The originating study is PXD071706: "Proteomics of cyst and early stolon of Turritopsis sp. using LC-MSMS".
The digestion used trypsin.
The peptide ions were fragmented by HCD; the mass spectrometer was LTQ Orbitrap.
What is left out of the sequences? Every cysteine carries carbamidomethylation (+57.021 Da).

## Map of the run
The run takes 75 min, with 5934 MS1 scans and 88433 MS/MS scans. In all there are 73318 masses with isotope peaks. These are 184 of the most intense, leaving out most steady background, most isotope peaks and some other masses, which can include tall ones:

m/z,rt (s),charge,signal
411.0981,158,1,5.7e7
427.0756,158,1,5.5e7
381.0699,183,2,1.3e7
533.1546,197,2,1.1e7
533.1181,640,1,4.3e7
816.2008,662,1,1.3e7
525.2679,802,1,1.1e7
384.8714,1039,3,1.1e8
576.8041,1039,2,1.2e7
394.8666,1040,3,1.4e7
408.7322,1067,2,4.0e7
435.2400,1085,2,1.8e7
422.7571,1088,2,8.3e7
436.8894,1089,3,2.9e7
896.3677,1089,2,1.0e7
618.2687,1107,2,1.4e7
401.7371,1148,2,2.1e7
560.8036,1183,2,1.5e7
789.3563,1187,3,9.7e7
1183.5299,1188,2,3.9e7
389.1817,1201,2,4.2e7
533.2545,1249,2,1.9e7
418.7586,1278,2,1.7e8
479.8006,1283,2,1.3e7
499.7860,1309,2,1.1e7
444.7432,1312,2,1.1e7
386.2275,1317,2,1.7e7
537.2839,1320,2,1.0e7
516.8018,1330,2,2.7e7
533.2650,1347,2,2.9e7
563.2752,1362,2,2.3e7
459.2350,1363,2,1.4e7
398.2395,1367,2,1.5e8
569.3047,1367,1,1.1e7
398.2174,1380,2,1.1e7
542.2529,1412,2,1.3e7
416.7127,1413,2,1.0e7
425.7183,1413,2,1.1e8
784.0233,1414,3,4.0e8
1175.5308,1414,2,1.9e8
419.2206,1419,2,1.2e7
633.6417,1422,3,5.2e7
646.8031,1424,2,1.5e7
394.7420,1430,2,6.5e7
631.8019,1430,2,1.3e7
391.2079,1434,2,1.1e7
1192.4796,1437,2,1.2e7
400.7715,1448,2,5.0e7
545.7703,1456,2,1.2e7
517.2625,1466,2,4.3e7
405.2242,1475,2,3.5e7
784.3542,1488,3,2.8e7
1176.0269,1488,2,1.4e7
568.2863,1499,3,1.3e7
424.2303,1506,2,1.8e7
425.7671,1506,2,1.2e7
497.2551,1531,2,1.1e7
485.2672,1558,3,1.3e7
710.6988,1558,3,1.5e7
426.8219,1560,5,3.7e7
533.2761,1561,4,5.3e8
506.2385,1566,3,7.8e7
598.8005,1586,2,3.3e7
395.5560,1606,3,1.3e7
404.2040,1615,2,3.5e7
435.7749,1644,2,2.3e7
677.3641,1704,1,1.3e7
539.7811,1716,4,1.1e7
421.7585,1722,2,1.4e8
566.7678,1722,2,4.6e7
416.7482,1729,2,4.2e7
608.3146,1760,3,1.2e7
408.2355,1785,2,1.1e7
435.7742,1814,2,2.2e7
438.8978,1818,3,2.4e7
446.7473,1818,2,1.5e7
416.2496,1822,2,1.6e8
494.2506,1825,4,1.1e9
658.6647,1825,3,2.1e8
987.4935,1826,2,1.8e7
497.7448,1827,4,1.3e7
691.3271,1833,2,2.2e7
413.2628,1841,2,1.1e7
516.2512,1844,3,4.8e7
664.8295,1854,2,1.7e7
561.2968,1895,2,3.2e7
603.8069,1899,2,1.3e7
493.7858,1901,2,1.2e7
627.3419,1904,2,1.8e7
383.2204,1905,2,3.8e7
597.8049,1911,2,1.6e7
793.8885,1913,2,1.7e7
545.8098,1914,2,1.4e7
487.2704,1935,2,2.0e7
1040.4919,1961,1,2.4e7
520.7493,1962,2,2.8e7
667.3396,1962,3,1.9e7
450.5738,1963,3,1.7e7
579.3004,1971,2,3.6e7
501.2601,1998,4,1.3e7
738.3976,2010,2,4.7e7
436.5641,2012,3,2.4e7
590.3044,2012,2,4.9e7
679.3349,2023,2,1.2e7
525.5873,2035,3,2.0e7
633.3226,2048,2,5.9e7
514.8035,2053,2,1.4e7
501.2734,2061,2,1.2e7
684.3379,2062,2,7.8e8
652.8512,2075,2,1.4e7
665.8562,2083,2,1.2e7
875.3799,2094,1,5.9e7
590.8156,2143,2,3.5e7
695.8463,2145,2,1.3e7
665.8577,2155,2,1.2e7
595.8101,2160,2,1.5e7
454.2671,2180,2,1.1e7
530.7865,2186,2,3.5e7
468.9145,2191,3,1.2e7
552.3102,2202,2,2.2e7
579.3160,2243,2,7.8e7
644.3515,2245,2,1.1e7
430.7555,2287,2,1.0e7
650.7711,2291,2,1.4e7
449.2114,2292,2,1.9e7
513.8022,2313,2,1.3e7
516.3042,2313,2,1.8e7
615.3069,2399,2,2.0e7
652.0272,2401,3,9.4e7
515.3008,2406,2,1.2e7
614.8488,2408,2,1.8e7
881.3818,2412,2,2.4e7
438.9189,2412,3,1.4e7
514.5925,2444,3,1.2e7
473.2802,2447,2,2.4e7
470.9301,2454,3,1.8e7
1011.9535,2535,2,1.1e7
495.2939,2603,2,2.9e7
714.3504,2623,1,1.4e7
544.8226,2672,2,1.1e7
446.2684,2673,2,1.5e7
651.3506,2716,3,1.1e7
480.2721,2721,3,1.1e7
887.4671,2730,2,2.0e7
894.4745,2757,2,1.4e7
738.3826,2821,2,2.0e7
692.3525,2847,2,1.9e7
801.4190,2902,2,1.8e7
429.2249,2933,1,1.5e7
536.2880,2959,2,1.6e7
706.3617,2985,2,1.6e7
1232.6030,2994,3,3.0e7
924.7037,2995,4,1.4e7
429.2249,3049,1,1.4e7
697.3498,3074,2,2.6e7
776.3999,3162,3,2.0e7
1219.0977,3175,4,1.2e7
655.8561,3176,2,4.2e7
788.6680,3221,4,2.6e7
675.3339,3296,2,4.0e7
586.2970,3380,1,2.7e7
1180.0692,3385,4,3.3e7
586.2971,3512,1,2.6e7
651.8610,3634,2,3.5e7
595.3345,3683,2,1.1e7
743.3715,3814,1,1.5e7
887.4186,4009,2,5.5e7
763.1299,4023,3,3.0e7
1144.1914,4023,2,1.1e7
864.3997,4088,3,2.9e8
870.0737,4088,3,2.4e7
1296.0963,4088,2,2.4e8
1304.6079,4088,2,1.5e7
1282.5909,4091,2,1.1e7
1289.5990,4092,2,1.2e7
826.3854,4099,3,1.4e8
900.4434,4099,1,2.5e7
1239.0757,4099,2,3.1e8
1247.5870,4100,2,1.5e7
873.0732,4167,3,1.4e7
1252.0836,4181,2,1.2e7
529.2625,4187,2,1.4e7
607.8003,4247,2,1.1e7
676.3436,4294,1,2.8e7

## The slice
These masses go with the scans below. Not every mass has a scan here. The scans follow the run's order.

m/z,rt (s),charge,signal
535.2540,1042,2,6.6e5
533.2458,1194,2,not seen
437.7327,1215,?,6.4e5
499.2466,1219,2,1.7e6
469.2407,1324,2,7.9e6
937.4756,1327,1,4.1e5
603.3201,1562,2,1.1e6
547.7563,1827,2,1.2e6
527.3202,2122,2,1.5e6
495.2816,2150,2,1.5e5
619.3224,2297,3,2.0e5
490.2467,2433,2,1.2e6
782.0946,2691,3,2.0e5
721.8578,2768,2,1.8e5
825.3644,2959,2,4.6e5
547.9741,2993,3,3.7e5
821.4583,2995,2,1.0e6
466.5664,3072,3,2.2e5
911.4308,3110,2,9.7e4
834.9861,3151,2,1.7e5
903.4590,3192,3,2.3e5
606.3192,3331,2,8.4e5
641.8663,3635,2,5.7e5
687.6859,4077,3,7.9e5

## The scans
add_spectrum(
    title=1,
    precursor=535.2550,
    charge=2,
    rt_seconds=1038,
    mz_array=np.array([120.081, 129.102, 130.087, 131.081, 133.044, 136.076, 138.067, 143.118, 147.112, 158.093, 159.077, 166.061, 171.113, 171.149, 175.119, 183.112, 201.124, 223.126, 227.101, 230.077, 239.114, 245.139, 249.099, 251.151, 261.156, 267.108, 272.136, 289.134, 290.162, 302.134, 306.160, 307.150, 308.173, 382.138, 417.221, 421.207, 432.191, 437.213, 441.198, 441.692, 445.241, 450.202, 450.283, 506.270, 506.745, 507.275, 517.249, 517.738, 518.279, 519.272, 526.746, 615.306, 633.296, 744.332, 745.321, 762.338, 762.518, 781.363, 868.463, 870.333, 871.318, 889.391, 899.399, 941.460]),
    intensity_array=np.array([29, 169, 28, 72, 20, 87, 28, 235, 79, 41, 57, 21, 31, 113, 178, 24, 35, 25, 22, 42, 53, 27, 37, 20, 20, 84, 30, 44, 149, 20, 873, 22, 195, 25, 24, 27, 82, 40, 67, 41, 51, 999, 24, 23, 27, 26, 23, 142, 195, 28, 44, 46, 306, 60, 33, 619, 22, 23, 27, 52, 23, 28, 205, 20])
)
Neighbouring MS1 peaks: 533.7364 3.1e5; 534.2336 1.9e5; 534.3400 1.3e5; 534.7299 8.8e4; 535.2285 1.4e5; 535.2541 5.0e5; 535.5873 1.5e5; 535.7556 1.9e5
Candidates:
#1 GIHEDTQNR, 99%
Fragment assignments: 175.119 is y1; 417.221 is y3; 633.296 is y5; 762.338 is y6; 899.399 is y7; 450.202 is y7(2+); 506.745 is y8(2+); 171.113 is b2; 308.173 is b3; 437.213 is b4; 158.093 is y1-17; 272.136 is y2-17; 744.332 is y6-18; 441.198 is y7-18(2+); 441.692 is y7-17(2+); 290.162 is b3-18; 143.118 is a2; 526.746 is precursor-17(2+); 239.114 is internal HE-28; 249.099 is internal HE-18; 251.151 is internal IH; 267.108 is internal HE; 382.138 is internal HED

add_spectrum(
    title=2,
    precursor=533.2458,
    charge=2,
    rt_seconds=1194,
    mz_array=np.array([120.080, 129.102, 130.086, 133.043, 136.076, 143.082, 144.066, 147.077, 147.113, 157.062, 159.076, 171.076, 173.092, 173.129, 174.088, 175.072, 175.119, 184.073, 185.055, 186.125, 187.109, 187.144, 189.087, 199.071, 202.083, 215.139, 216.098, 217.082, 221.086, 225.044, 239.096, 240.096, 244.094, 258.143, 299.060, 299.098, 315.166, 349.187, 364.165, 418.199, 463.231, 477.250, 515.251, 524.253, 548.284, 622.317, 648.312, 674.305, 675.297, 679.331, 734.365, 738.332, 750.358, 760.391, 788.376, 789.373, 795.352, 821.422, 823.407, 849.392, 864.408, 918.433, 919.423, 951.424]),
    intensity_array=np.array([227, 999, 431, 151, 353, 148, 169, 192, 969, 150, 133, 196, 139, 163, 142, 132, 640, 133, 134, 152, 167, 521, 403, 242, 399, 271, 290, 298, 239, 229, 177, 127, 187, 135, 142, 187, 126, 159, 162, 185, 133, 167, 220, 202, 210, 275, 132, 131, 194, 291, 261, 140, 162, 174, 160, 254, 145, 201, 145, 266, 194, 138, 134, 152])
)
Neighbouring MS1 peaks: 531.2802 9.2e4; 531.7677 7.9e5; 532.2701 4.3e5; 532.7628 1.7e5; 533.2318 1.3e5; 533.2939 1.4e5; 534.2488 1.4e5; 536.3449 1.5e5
Candidates:
#1 SNNAMAQAMK, 98%
Fragment assignments: 147.113 is y1; 349.187 is y3; 477.250 is y4; 548.284 is y5; 679.331 is y6; 750.358 is y7; 864.408 is y8; 202.083 is b2; 129.102 is y1-18; 130.086 is y1-17; 184.073 is b2-18; 185.055 is b2-17; 299.098 is b3-17; 174.088 is a2

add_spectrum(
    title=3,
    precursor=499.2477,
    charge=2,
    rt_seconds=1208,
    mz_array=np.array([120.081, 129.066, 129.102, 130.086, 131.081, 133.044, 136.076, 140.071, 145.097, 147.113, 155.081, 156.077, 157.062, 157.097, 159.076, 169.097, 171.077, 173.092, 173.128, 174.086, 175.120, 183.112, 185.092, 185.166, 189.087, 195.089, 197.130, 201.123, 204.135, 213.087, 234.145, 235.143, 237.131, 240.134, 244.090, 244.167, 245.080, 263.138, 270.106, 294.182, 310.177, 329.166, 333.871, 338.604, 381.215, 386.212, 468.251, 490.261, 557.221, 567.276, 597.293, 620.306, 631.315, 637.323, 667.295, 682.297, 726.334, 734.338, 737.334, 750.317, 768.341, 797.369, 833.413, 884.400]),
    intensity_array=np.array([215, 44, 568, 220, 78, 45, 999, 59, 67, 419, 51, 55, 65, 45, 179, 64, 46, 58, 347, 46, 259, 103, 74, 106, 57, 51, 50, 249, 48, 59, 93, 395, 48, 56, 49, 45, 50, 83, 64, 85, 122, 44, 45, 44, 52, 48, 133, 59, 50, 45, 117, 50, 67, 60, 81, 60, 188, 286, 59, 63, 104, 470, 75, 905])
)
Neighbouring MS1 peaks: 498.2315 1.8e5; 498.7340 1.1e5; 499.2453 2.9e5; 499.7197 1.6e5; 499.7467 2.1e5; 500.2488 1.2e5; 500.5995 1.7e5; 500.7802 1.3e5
Candidates:
#1 ISAEESAYK, 99%
Fragment assignments: 147.113 is y1; 310.177 is y2; 381.215 is y3; 468.251 is y4; 597.293 is y5; 726.334 is y6; 797.369 is y7; 884.400 is y8; 201.123 is b2; 129.102 is y1-18; 130.086 is y1-17; 183.112 is b2-18; 173.128 is a2; 244.167 is a3; 131.081 is internal SA-28; 159.076 is internal SA; 136.076 is immonium Y

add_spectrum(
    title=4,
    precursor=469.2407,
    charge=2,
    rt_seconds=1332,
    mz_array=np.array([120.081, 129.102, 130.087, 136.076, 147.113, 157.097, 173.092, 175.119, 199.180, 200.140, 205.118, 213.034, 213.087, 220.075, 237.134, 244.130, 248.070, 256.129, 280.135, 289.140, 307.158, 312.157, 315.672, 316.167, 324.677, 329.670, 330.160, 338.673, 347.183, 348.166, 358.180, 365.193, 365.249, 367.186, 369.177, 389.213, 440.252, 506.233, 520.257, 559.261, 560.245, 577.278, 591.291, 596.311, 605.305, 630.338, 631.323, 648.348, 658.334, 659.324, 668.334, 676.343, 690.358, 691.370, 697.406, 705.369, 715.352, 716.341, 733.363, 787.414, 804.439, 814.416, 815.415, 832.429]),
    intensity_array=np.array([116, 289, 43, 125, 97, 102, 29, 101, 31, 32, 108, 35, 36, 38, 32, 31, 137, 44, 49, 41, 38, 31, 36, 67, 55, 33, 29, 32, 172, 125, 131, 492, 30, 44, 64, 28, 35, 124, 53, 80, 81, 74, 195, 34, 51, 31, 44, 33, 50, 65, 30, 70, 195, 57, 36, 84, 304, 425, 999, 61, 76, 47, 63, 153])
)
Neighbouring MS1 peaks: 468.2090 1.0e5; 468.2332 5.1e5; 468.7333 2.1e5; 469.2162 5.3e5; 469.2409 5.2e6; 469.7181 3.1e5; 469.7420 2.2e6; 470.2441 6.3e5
Candidates:
#1 QVHPDVGVS, 98%
Fragment assignments: 205.118 is y2; 365.193 is b3; 577.278 is b5; 289.140 is b5(2+); 676.343 is b6; 338.673 is b6(2+); 733.363 is b7; 367.186 is b7(2+); 832.429 is b8; 244.130 is y3-18; 347.183 is b3-18; 348.166 is b3-17; 559.261 is b5-18; 560.245 is b5-17; 280.135 is b5-18(2+); 658.334 is b6-18; 659.324 is b6-17; 329.670 is b6-18(2+); 330.160 is b6-17(2+); 715.352 is b7-18; 716.341 is b7-17; 358.180 is b7-18(2+); 814.416 is b8-18; 815.415 is b8-17; 200.140 is a2; 648.348 is a6; 705.369 is a7; 804.439 is a8; 129.102 is internal VG-28; 157.097 is internal VG; 213.087 is internal PD; 237.134 is internal VH; 312.157 is internal PDV; 369.177 is internal PDVG

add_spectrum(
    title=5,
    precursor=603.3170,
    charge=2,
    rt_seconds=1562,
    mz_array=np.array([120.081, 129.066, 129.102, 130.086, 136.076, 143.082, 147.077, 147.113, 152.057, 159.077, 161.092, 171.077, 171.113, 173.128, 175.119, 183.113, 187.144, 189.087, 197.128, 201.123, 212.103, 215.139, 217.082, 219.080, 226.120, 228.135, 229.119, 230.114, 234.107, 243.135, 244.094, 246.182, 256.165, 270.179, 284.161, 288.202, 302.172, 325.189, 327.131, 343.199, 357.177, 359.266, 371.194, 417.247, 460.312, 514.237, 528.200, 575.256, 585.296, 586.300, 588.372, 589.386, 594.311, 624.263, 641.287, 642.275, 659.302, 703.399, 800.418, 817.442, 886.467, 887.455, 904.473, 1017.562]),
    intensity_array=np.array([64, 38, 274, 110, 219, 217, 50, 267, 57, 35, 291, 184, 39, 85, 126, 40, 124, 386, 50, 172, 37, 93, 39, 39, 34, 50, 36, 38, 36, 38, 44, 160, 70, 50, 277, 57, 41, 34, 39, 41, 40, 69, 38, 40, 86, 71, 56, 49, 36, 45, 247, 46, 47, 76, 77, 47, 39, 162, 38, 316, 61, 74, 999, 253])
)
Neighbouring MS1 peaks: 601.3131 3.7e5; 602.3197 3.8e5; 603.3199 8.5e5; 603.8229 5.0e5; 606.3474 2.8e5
Candidates:
#1 STISNDGATIVK, 90%
Fragment assignments: 147.113 is y1; 246.182 is y2; 359.266 is y3; 460.312 is y4; 588.372 is y6; 703.399 is y7; 817.442 is y8; 904.473 is y9; 1017.562 is y10; 189.087 is b2; 302.172 is b3; 129.102 is y1-18; 130.086 is y1-17; 343.199 is y7-18(2+); 800.418 is y8-17; 886.467 is y9-18; 887.455 is y9-17; 171.077 is b2-18; 284.161 is b3-18; 371.194 is b4-18; 161.092 is a2; 129.066 is internal GA; 173.128 is internal IS-28; 183.113 is internal IS-18; 187.144 is internal TI-28; 197.128 is internal TI-18; 201.123 is internal IS; 212.103 is internal GAT-18; 215.139 is internal TI; 230.114 is internal GAT; 244.094 is internal DGA

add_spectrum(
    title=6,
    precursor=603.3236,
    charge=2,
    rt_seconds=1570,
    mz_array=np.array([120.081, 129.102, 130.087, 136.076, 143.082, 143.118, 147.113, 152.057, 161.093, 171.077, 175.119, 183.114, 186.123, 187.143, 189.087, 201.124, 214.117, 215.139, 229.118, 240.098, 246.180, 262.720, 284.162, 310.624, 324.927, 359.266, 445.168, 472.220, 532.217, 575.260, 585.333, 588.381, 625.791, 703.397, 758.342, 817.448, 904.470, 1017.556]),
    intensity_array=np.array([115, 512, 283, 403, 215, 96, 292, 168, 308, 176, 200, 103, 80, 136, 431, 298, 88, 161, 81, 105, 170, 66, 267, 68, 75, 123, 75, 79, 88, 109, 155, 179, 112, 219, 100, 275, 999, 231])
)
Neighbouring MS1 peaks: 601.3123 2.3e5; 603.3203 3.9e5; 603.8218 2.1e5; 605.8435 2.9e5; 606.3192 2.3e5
The same precursor as scan 5 and at about the same time. Recurring here: scan 5's y1, y2, y3, y6, y7, y8, y9 and y10.
Candidates:
#1 STISNDGATIVK, 99%
Fragment assignments: 147.113 is y1; 246.180 is y2; 359.266 is y3; 588.381 is y6; 703.397 is y7; 817.448 is y8; 904.470 is y9; 1017.556 is y10; 189.087 is b2; 129.102 is y1-18; 130.087 is y1-17; 171.077 is b2-18; 284.162 is b3-18; 161.093 is a2; 183.114 is internal IS-18; 187.143 is internal TI-28; 201.124 is internal IS; 215.139 is internal TI

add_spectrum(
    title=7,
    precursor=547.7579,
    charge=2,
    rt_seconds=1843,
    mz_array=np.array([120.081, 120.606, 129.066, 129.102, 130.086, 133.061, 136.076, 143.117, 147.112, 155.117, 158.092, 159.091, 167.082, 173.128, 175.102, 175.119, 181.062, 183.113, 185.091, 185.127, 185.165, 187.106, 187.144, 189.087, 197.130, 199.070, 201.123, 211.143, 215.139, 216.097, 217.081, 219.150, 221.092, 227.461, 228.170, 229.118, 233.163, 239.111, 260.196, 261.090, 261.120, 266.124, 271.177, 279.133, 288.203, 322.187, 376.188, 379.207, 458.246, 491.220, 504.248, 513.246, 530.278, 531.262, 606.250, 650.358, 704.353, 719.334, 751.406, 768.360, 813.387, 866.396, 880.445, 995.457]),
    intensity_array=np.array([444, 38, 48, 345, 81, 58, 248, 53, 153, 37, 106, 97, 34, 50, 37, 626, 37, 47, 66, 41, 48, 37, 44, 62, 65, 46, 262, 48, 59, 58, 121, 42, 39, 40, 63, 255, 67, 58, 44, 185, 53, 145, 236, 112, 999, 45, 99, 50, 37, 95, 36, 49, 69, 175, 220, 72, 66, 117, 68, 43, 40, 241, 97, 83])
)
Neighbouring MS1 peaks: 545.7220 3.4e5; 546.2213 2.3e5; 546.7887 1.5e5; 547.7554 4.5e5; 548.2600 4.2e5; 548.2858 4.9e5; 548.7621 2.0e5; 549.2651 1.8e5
Candidates:
#1 VEFLDDSNR, 99%
Fragment assignments: 175.119 is y1; 491.220 is y4; 606.250 is y5; 866.396 is y7; 995.457 is y8; 229.118 is b2; 376.188 is b3; 719.334 is b6; 158.092 is y1-17; 201.123 is a2; 120.081 is immonium F

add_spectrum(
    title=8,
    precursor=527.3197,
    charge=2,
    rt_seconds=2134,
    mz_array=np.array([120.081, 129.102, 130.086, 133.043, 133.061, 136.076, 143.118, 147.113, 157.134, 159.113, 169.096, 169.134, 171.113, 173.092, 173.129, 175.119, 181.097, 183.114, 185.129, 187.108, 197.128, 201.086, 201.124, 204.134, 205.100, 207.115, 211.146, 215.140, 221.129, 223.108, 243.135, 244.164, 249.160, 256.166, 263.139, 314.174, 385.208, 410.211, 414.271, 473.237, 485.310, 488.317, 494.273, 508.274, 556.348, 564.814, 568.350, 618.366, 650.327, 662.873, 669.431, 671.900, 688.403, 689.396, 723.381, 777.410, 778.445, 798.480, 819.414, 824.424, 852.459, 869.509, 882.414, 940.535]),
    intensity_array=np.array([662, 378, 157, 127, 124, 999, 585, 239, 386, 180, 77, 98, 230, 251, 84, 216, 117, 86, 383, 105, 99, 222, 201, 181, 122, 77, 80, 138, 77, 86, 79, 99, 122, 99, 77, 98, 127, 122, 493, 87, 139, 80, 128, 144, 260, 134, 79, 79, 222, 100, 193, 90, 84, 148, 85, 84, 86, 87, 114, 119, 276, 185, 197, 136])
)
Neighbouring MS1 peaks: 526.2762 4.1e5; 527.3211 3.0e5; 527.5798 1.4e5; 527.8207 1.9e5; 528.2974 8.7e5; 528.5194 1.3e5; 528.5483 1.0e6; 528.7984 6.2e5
Candidates:
#1 IAAEIAAPLGK, 99%
Fragment assignments: 147.113 is y1; 204.134 is y2; 414.271 is y4; 485.310 is y5; 556.348 is y6; 669.431 is y7; 798.480 is y8; 869.509 is y9; 185.129 is b2; 256.166 is b3; 385.208 is b4; 129.102 is y1-18; 130.086 is y1-17; 187.108 is y2-17; 157.134 is a2; 314.174 is internal AEI

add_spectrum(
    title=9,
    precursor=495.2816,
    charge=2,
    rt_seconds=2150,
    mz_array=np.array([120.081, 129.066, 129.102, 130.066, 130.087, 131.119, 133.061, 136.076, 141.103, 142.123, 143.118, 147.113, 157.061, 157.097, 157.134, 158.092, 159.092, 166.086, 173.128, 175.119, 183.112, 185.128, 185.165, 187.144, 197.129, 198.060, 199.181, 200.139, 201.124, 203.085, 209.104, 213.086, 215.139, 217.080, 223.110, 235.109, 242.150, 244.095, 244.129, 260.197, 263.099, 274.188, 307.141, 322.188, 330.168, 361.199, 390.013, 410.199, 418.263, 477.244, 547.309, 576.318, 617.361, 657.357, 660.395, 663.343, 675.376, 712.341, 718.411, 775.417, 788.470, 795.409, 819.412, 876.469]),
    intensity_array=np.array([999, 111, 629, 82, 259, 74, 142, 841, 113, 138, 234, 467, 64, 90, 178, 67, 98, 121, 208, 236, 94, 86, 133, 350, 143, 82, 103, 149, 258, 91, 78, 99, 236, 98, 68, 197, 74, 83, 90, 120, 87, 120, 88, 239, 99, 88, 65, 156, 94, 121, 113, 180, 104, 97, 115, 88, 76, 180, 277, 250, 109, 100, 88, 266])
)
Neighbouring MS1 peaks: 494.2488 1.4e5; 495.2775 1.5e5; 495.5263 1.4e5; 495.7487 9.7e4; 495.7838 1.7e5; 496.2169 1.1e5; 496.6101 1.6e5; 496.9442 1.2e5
Candidates:
#1 ITDLESALK, 98%
Fragment assignments: 147.113 is y1; 260.197 is y2; 418.263 is y4; 547.309 is y5; 660.395 is y6; 775.417 is y7; 876.469 is y8; 215.139 is b2; 330.168 is b3; 129.102 is y1-18; 130.087 is y1-17; 201.124 is y4-17(2+); 322.188 is y6-17(2+); 197.129 is b2-18; 712.341 is b7-18; 187.144 is a2

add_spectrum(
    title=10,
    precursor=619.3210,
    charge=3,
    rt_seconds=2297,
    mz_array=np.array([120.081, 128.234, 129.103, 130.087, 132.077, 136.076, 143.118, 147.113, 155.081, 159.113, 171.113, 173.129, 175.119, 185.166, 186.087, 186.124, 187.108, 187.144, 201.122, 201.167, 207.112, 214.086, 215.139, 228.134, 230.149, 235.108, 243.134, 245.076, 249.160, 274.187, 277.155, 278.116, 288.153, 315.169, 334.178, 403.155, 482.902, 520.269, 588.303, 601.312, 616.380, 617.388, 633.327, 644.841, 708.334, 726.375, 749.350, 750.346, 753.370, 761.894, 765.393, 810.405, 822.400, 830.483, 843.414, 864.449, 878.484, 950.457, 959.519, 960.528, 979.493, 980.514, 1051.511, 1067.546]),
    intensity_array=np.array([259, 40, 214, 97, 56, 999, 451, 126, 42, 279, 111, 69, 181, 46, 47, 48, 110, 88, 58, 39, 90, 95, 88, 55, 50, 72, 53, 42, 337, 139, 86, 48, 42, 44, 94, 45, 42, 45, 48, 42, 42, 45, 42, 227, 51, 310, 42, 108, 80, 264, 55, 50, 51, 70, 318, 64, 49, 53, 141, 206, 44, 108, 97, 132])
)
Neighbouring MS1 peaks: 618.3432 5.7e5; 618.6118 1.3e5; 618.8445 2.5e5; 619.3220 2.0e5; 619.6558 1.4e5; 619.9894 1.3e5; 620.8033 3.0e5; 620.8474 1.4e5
Candidates: unassigned

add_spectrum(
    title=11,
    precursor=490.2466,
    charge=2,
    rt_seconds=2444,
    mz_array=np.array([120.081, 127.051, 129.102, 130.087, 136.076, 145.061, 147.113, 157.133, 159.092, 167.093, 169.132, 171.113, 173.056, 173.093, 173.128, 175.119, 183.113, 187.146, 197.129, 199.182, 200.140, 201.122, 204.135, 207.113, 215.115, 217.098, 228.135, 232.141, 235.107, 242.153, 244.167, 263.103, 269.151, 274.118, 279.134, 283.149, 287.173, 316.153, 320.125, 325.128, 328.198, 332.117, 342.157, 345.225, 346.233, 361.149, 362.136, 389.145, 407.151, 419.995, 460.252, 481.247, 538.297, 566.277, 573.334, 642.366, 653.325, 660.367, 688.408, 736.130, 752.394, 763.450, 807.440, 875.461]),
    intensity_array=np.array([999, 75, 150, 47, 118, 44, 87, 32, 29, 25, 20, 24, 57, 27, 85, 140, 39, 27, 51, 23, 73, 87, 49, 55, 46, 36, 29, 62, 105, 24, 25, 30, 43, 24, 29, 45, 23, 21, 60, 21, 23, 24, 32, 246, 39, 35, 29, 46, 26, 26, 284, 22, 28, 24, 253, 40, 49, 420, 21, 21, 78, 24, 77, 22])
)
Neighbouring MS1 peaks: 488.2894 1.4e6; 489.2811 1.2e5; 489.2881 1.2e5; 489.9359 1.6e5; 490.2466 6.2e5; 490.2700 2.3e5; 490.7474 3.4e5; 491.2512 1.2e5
Candidates:
#1 GDFSIDLGR, 99%
Fragment assignments: 175.119 is y1; 232.141 is y2; 345.225 is y3; 460.252 is y4; 573.334 is y5; 287.173 is y5(2+); 660.367 is y6; 807.440 is y7; 173.056 is b2; 320.125 is b3; 215.115 is y2-17; 328.198 is y3-17; 389.145 is b4-18; 145.061 is a2; 171.113 is internal LG; 173.128 is internal SI-28; 183.113 is internal SI-18; 201.122 is internal SI; 207.113 is internal FS-28; 217.098 is internal FS-18; 235.107 is internal FS; 263.103 is internal DF; 316.153 is internal SID; 120.081 is immonium F

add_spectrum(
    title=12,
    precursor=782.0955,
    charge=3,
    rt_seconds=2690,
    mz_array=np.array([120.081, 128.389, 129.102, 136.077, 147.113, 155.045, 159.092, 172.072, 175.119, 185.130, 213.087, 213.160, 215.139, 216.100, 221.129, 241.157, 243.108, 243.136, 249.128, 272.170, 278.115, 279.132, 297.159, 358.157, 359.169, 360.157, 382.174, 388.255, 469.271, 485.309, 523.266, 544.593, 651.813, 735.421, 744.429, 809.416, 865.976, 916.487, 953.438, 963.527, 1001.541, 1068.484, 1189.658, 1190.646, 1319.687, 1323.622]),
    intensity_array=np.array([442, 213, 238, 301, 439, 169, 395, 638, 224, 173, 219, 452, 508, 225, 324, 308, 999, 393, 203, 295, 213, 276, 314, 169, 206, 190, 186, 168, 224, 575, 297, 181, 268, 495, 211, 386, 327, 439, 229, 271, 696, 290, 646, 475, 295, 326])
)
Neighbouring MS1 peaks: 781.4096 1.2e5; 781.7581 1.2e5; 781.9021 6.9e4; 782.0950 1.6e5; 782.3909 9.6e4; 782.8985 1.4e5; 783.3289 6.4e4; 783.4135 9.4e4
Candidates:
#1 GNAVGLTLGFSHPVEHELPAGIK selected as M+1, 90%
Fragment assignments: 147.113 is y1; 388.255 is y4; 485.309 is y5; 1189.658 is y11; 809.416 is y15(2+); 865.976 is y16(2+); 916.487 is y17(2+); 1001.541 is y19(2+); 172.072 is b2; 243.108 is b3; 129.102 is y1-18; 155.045 is b2-17; 382.174 is b5-17; 120.081 is immonium F

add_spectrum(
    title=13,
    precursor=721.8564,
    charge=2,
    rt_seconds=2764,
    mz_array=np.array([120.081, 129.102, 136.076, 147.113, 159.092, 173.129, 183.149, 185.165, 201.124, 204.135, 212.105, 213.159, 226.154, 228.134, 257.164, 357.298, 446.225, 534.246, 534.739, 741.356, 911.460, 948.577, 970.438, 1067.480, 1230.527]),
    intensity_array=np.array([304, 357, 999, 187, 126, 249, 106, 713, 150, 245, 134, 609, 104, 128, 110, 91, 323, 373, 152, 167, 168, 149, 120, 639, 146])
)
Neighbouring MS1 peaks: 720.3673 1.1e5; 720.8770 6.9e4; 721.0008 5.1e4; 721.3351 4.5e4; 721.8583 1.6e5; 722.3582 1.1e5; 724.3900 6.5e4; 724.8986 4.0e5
Candidates:
#1 VLYPNDNFFEGK, 90%
Fragment assignments: 147.113 is y1; 204.135 is y2; 741.356 is y6; 970.438 is y8; 1067.480 is y9; 534.246 is y9(2+); 1230.527 is y10; 213.159 is b2; 129.102 is y1-18; 185.165 is a2; 212.105 is internal PN; 120.081 is immonium F; 136.076 is immonium Y

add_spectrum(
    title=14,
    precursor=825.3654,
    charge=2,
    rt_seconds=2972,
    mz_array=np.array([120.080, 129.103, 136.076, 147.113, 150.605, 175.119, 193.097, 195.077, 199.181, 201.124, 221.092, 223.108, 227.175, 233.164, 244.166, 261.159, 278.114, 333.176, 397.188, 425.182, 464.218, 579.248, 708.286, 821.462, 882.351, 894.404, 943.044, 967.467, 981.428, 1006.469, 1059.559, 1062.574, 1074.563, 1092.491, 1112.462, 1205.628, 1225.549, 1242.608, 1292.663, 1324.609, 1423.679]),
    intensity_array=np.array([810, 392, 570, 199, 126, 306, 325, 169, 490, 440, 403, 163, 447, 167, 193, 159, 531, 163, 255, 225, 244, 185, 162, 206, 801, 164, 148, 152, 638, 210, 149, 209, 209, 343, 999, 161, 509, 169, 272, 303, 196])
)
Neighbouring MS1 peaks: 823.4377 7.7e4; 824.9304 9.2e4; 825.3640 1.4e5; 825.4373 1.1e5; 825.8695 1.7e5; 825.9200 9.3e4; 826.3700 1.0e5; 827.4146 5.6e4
Candidates:
#1 GYGFIMVSSEDMADK, 99%
Fragment assignments: 147.113 is y1; 333.176 is y3; 464.218 is y4; 579.248 is y5; 708.286 is y6; 882.351 is y8; 981.428 is y9; 1112.462 is y10; 1225.549 is y11; 221.092 is b2; 278.114 is b3; 425.182 is b4; 129.103 is y1-18; 193.097 is a2; 397.188 is a4; 233.164 is internal FI-28; 261.159 is internal FI; 120.080 is immonium F; 136.076 is immonium Y

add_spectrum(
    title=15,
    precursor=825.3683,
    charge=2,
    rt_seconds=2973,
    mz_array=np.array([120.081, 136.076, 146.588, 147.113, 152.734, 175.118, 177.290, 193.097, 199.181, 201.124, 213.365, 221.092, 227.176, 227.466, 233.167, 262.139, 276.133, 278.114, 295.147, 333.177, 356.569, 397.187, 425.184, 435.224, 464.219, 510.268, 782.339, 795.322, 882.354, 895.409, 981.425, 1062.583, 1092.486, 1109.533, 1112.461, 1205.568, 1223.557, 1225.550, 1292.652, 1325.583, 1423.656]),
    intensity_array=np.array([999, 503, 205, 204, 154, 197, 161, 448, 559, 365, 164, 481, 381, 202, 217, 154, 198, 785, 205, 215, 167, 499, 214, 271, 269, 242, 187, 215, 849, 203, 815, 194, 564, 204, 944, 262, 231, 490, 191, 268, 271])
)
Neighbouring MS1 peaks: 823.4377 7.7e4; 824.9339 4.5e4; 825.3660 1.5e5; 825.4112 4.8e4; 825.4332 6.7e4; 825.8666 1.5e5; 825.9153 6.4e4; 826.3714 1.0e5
Same precursor as scan 14 and at about the same time. Shared peaks include that scan's b4, y1, y3, y4, y8, y9, y10 and y11.
Candidates:
#1 GYGFIMVSSEDMADK, 99%
Fragment assignments: 147.113 is y1; 262.139 is y2; 333.177 is y3; 464.219 is y4; 795.322 is y7; 882.354 is y8; 981.425 is y9; 1112.461 is y10; 1225.550 is y11; 221.092 is b2; 278.114 is b3; 425.184 is b4; 193.097 is a2; 397.187 is a4; 120.081 is immonium F; 136.076 is immonium Y

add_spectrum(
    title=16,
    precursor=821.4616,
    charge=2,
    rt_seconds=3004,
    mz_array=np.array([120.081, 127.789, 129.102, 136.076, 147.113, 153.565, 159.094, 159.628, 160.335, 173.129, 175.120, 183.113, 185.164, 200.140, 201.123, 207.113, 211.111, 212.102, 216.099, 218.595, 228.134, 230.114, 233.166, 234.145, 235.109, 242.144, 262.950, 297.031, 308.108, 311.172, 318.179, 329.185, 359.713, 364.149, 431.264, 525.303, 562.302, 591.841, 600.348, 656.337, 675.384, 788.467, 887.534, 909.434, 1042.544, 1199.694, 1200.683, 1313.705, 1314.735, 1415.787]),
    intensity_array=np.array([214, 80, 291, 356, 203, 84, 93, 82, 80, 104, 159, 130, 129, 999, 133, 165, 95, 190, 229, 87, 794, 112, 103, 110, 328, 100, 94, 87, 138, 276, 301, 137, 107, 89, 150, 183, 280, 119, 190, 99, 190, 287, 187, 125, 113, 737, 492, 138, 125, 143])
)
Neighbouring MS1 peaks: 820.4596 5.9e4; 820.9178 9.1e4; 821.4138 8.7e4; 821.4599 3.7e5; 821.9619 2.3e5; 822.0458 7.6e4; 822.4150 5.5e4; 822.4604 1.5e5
Candidates:
#1 NLTNPNTVIIMIGNK, 99%
Fragment assignments: 147.113 is y1; 318.179 is y3; 431.264 is y4; 562.302 is y5; 675.384 is y6; 788.467 is y7; 887.534 is y8; 1199.694 is y11; 600.348 is y11(2+); 1313.705 is y12; 228.134 is b2; 329.185 is b3; 129.102 is y1-18; 591.841 is y11-17(2+); 211.111 is b2-17; 311.172 is b3-18; 200.140 is a2; 173.129 is internal TV-28; 183.113 is internal TV-18; 201.123 is internal TV; 212.102 is internal NP; 216.099 is internal TN; 525.303 is internal PNTVI

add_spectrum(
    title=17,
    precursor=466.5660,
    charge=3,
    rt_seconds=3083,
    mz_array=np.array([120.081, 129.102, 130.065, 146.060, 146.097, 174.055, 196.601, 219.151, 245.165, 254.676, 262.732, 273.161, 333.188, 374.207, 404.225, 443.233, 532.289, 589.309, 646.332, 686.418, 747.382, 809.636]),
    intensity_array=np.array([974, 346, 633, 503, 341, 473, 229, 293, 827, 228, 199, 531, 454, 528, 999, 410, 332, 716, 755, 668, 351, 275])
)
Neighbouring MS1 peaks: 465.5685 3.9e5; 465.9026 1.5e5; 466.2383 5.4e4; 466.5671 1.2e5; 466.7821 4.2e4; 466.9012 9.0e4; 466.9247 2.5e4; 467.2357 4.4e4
Candidates:
#1 FDTGN[Deamidated]LVM[Oxidation]VTAGR, 20%
#2 FDTGNLVM[Oxidation]VTAGR selected as M+1, 15%
The extra dalton could be deamidation or an isotope peak.
Fragment assignments for the leading candidate: 404.225 is y4; 120.081 is immonium F

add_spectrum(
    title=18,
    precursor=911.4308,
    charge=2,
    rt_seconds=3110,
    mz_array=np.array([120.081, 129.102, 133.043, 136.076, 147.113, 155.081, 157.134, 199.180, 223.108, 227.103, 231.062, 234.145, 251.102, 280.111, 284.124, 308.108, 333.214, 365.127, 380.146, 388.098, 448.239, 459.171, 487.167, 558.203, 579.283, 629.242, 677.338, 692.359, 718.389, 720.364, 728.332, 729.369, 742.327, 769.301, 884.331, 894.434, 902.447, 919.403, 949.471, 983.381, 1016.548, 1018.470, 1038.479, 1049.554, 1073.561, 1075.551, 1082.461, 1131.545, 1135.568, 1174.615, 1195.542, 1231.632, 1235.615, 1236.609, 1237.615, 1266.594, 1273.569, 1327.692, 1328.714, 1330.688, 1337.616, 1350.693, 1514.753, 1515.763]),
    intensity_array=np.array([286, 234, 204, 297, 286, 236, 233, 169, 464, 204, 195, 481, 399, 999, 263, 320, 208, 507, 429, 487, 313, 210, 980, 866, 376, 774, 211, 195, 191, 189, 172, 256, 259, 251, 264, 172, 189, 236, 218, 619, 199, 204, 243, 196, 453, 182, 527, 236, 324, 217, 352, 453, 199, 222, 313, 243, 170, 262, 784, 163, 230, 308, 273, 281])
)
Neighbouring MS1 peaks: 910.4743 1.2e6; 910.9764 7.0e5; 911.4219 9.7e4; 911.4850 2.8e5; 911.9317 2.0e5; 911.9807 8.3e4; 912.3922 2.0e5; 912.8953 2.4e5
Candidates:
#1 CFGPEGTGPNLMIDVSK, 98%
Fragment assignments: 147.113 is y1; 234.145 is y2; 333.214 is y3; 448.239 is y4; 692.359 is y6; 1016.548 is y9; 1073.561 is y10; 1174.615 is y11; 1231.632 is y12; 729.369 is y14(2+); 1514.753 is y15; 308.108 is b2; 365.127 is b3; 129.102 is y1-18; 720.364 is y14-18(2+); 133.043 is a1; 280.111 is a2; 284.124 is internal GPE; 120.081 is immonium F; 1515.763 is y15 M+1

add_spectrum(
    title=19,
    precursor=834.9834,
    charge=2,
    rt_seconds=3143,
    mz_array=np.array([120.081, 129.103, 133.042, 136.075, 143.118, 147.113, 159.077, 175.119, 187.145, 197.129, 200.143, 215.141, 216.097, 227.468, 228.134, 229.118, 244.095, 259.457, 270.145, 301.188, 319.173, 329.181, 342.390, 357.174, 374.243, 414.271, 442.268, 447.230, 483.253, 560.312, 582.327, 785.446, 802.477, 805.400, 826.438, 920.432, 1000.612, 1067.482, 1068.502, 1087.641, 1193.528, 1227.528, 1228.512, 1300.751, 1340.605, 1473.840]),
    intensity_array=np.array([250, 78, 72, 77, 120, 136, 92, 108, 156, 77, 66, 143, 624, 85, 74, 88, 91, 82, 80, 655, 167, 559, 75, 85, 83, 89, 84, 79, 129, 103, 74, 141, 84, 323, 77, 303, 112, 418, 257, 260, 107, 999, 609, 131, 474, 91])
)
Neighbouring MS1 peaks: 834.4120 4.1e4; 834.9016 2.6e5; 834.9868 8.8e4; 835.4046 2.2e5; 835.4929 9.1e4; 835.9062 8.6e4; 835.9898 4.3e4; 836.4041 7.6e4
Candidates:
#1 VPTANVSVVDLTVNLK, 90%
Fragment assignments: 147.113 is y1; 374.243 is y3; 802.477 is y7; 1000.612 is y9; 1087.641 is y10; 1300.751 is y12; 785.446 is y15(2+); 197.129 is b2; 483.253 is b5; 582.327 is b6; 129.103 is y1-18; 442.268 is y8-18(2+)

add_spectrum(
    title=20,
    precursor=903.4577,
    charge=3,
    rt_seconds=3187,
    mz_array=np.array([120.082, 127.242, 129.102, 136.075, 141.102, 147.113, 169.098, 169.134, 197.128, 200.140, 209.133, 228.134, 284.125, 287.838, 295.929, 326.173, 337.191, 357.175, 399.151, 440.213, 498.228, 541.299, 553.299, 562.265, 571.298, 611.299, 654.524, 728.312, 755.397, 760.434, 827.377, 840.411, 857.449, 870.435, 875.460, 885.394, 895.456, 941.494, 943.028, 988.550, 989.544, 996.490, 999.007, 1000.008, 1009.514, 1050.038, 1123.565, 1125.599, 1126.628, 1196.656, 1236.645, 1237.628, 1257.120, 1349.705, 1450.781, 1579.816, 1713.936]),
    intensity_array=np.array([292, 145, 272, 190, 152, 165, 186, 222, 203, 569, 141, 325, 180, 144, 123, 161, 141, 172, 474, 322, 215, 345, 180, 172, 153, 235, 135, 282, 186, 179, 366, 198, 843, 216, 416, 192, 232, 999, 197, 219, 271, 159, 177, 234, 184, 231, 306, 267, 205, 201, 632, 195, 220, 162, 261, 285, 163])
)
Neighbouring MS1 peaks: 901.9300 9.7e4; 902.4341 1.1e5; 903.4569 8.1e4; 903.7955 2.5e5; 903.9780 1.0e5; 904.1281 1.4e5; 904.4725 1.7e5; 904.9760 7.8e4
Candidates:
#1 VPADDLTDPAPATTFAHLDANTVLSR, 90%
Fragment assignments: 760.434 is y7; 875.460 is y8; 988.550 is y9; 1125.599 is y10; 857.449 is y16(2+); 941.494 is y18(2+); 999.007 is y19(2+); 870.435 is y25(3+); 197.128 is b2; 611.299 is b6; 827.377 is b8; 169.134 is a2; 284.125 is internal PAD; 399.151 is internal PADD; 120.082 is immonium F

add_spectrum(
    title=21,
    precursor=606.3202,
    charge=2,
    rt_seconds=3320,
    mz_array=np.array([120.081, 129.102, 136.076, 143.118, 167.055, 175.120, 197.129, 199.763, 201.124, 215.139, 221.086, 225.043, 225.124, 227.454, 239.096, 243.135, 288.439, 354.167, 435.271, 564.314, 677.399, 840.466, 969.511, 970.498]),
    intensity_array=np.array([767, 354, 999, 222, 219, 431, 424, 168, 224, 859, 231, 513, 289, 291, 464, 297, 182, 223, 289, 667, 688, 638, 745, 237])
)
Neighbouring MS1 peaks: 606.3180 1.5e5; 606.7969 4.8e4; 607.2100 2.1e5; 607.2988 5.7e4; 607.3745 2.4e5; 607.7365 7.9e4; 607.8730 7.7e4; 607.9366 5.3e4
Candidates:
#1 ELEYLEFLR, 99%
Fragment assignments: 175.120 is y1; 435.271 is y3; 564.314 is y4; 677.399 is y5; 840.466 is y6; 969.511 is y7; 243.135 is b2; 225.124 is b2-18; 354.167 is b3-18; 215.139 is a2; 120.081 is immonium F; 136.076 is immonium Y

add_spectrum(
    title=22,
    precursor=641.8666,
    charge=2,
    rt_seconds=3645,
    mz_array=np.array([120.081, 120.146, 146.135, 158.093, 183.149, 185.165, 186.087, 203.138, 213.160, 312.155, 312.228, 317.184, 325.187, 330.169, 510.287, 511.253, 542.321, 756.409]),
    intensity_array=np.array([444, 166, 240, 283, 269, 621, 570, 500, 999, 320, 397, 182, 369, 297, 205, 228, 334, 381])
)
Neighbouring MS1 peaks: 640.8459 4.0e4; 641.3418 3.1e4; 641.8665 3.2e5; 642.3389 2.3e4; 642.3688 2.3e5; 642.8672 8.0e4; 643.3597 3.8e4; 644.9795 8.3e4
Candidates:
#1 VIVTEVDPINAL, 99%
Fragment assignments: 203.138 is y2; 317.184 is y3; 213.160 is b2; 312.228 is b3; 542.321 is b5; 756.409 is b7; 510.287 is y5-17; 185.165 is a2; 158.093 is internal NA-28; 186.087 is internal NA; 312.155 is internal VDP; 325.187 is internal PIN

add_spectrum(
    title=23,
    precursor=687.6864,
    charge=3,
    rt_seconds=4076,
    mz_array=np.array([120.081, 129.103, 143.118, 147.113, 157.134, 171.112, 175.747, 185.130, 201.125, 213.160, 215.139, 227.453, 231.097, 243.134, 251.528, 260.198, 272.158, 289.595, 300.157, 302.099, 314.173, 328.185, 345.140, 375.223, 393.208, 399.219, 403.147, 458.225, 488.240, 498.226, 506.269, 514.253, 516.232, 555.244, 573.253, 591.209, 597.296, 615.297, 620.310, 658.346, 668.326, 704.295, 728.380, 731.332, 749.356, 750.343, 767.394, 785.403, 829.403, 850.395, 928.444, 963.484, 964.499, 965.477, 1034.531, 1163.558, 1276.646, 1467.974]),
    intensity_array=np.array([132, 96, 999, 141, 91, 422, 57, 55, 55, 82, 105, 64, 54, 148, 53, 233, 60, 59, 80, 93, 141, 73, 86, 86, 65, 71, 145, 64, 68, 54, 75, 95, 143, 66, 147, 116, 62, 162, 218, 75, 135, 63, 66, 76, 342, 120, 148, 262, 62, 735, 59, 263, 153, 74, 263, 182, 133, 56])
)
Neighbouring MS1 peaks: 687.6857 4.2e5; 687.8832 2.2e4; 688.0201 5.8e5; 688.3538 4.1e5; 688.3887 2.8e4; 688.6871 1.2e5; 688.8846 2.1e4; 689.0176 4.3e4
Candidates: none found

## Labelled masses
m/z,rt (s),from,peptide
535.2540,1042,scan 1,GIHEDTQNR
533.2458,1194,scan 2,SNNAMAQAMK
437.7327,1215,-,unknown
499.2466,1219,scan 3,ISAEESAYK
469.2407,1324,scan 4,QVHPDVGVS
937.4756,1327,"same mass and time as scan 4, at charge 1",QVHPDVGVS
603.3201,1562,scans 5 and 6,STISNDGATIVK
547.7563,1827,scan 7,VEFLDDSNR
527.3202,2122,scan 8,IAAEIAAPLGK
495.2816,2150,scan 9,ITDLESALK
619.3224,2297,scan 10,unknown
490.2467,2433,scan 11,GDFSIDLGR
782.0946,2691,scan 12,GNAVGLTLGFSHPVEHELPAGIK selected as M+1
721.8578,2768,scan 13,VLYPNDNFFEGK
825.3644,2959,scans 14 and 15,GYGFIMVSSEDMADK
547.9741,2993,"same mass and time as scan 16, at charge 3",NLTNPNTVIIMIGNK
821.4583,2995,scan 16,NLTNPNTVIIMIGNK
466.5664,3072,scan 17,FDTGN[Deamidated]LVM[Oxidation]VTAGR (only a guess)
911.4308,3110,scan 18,CFGPEGTGPNLMIDVSK
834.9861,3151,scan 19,VPTANVSVVDLTVNLK
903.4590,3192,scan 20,VPADDLTDPAPATTFAHLDANTVLSR
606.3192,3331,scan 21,ELEYLEFLR
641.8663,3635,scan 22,VIVTEVDPINAL
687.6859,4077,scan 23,unknown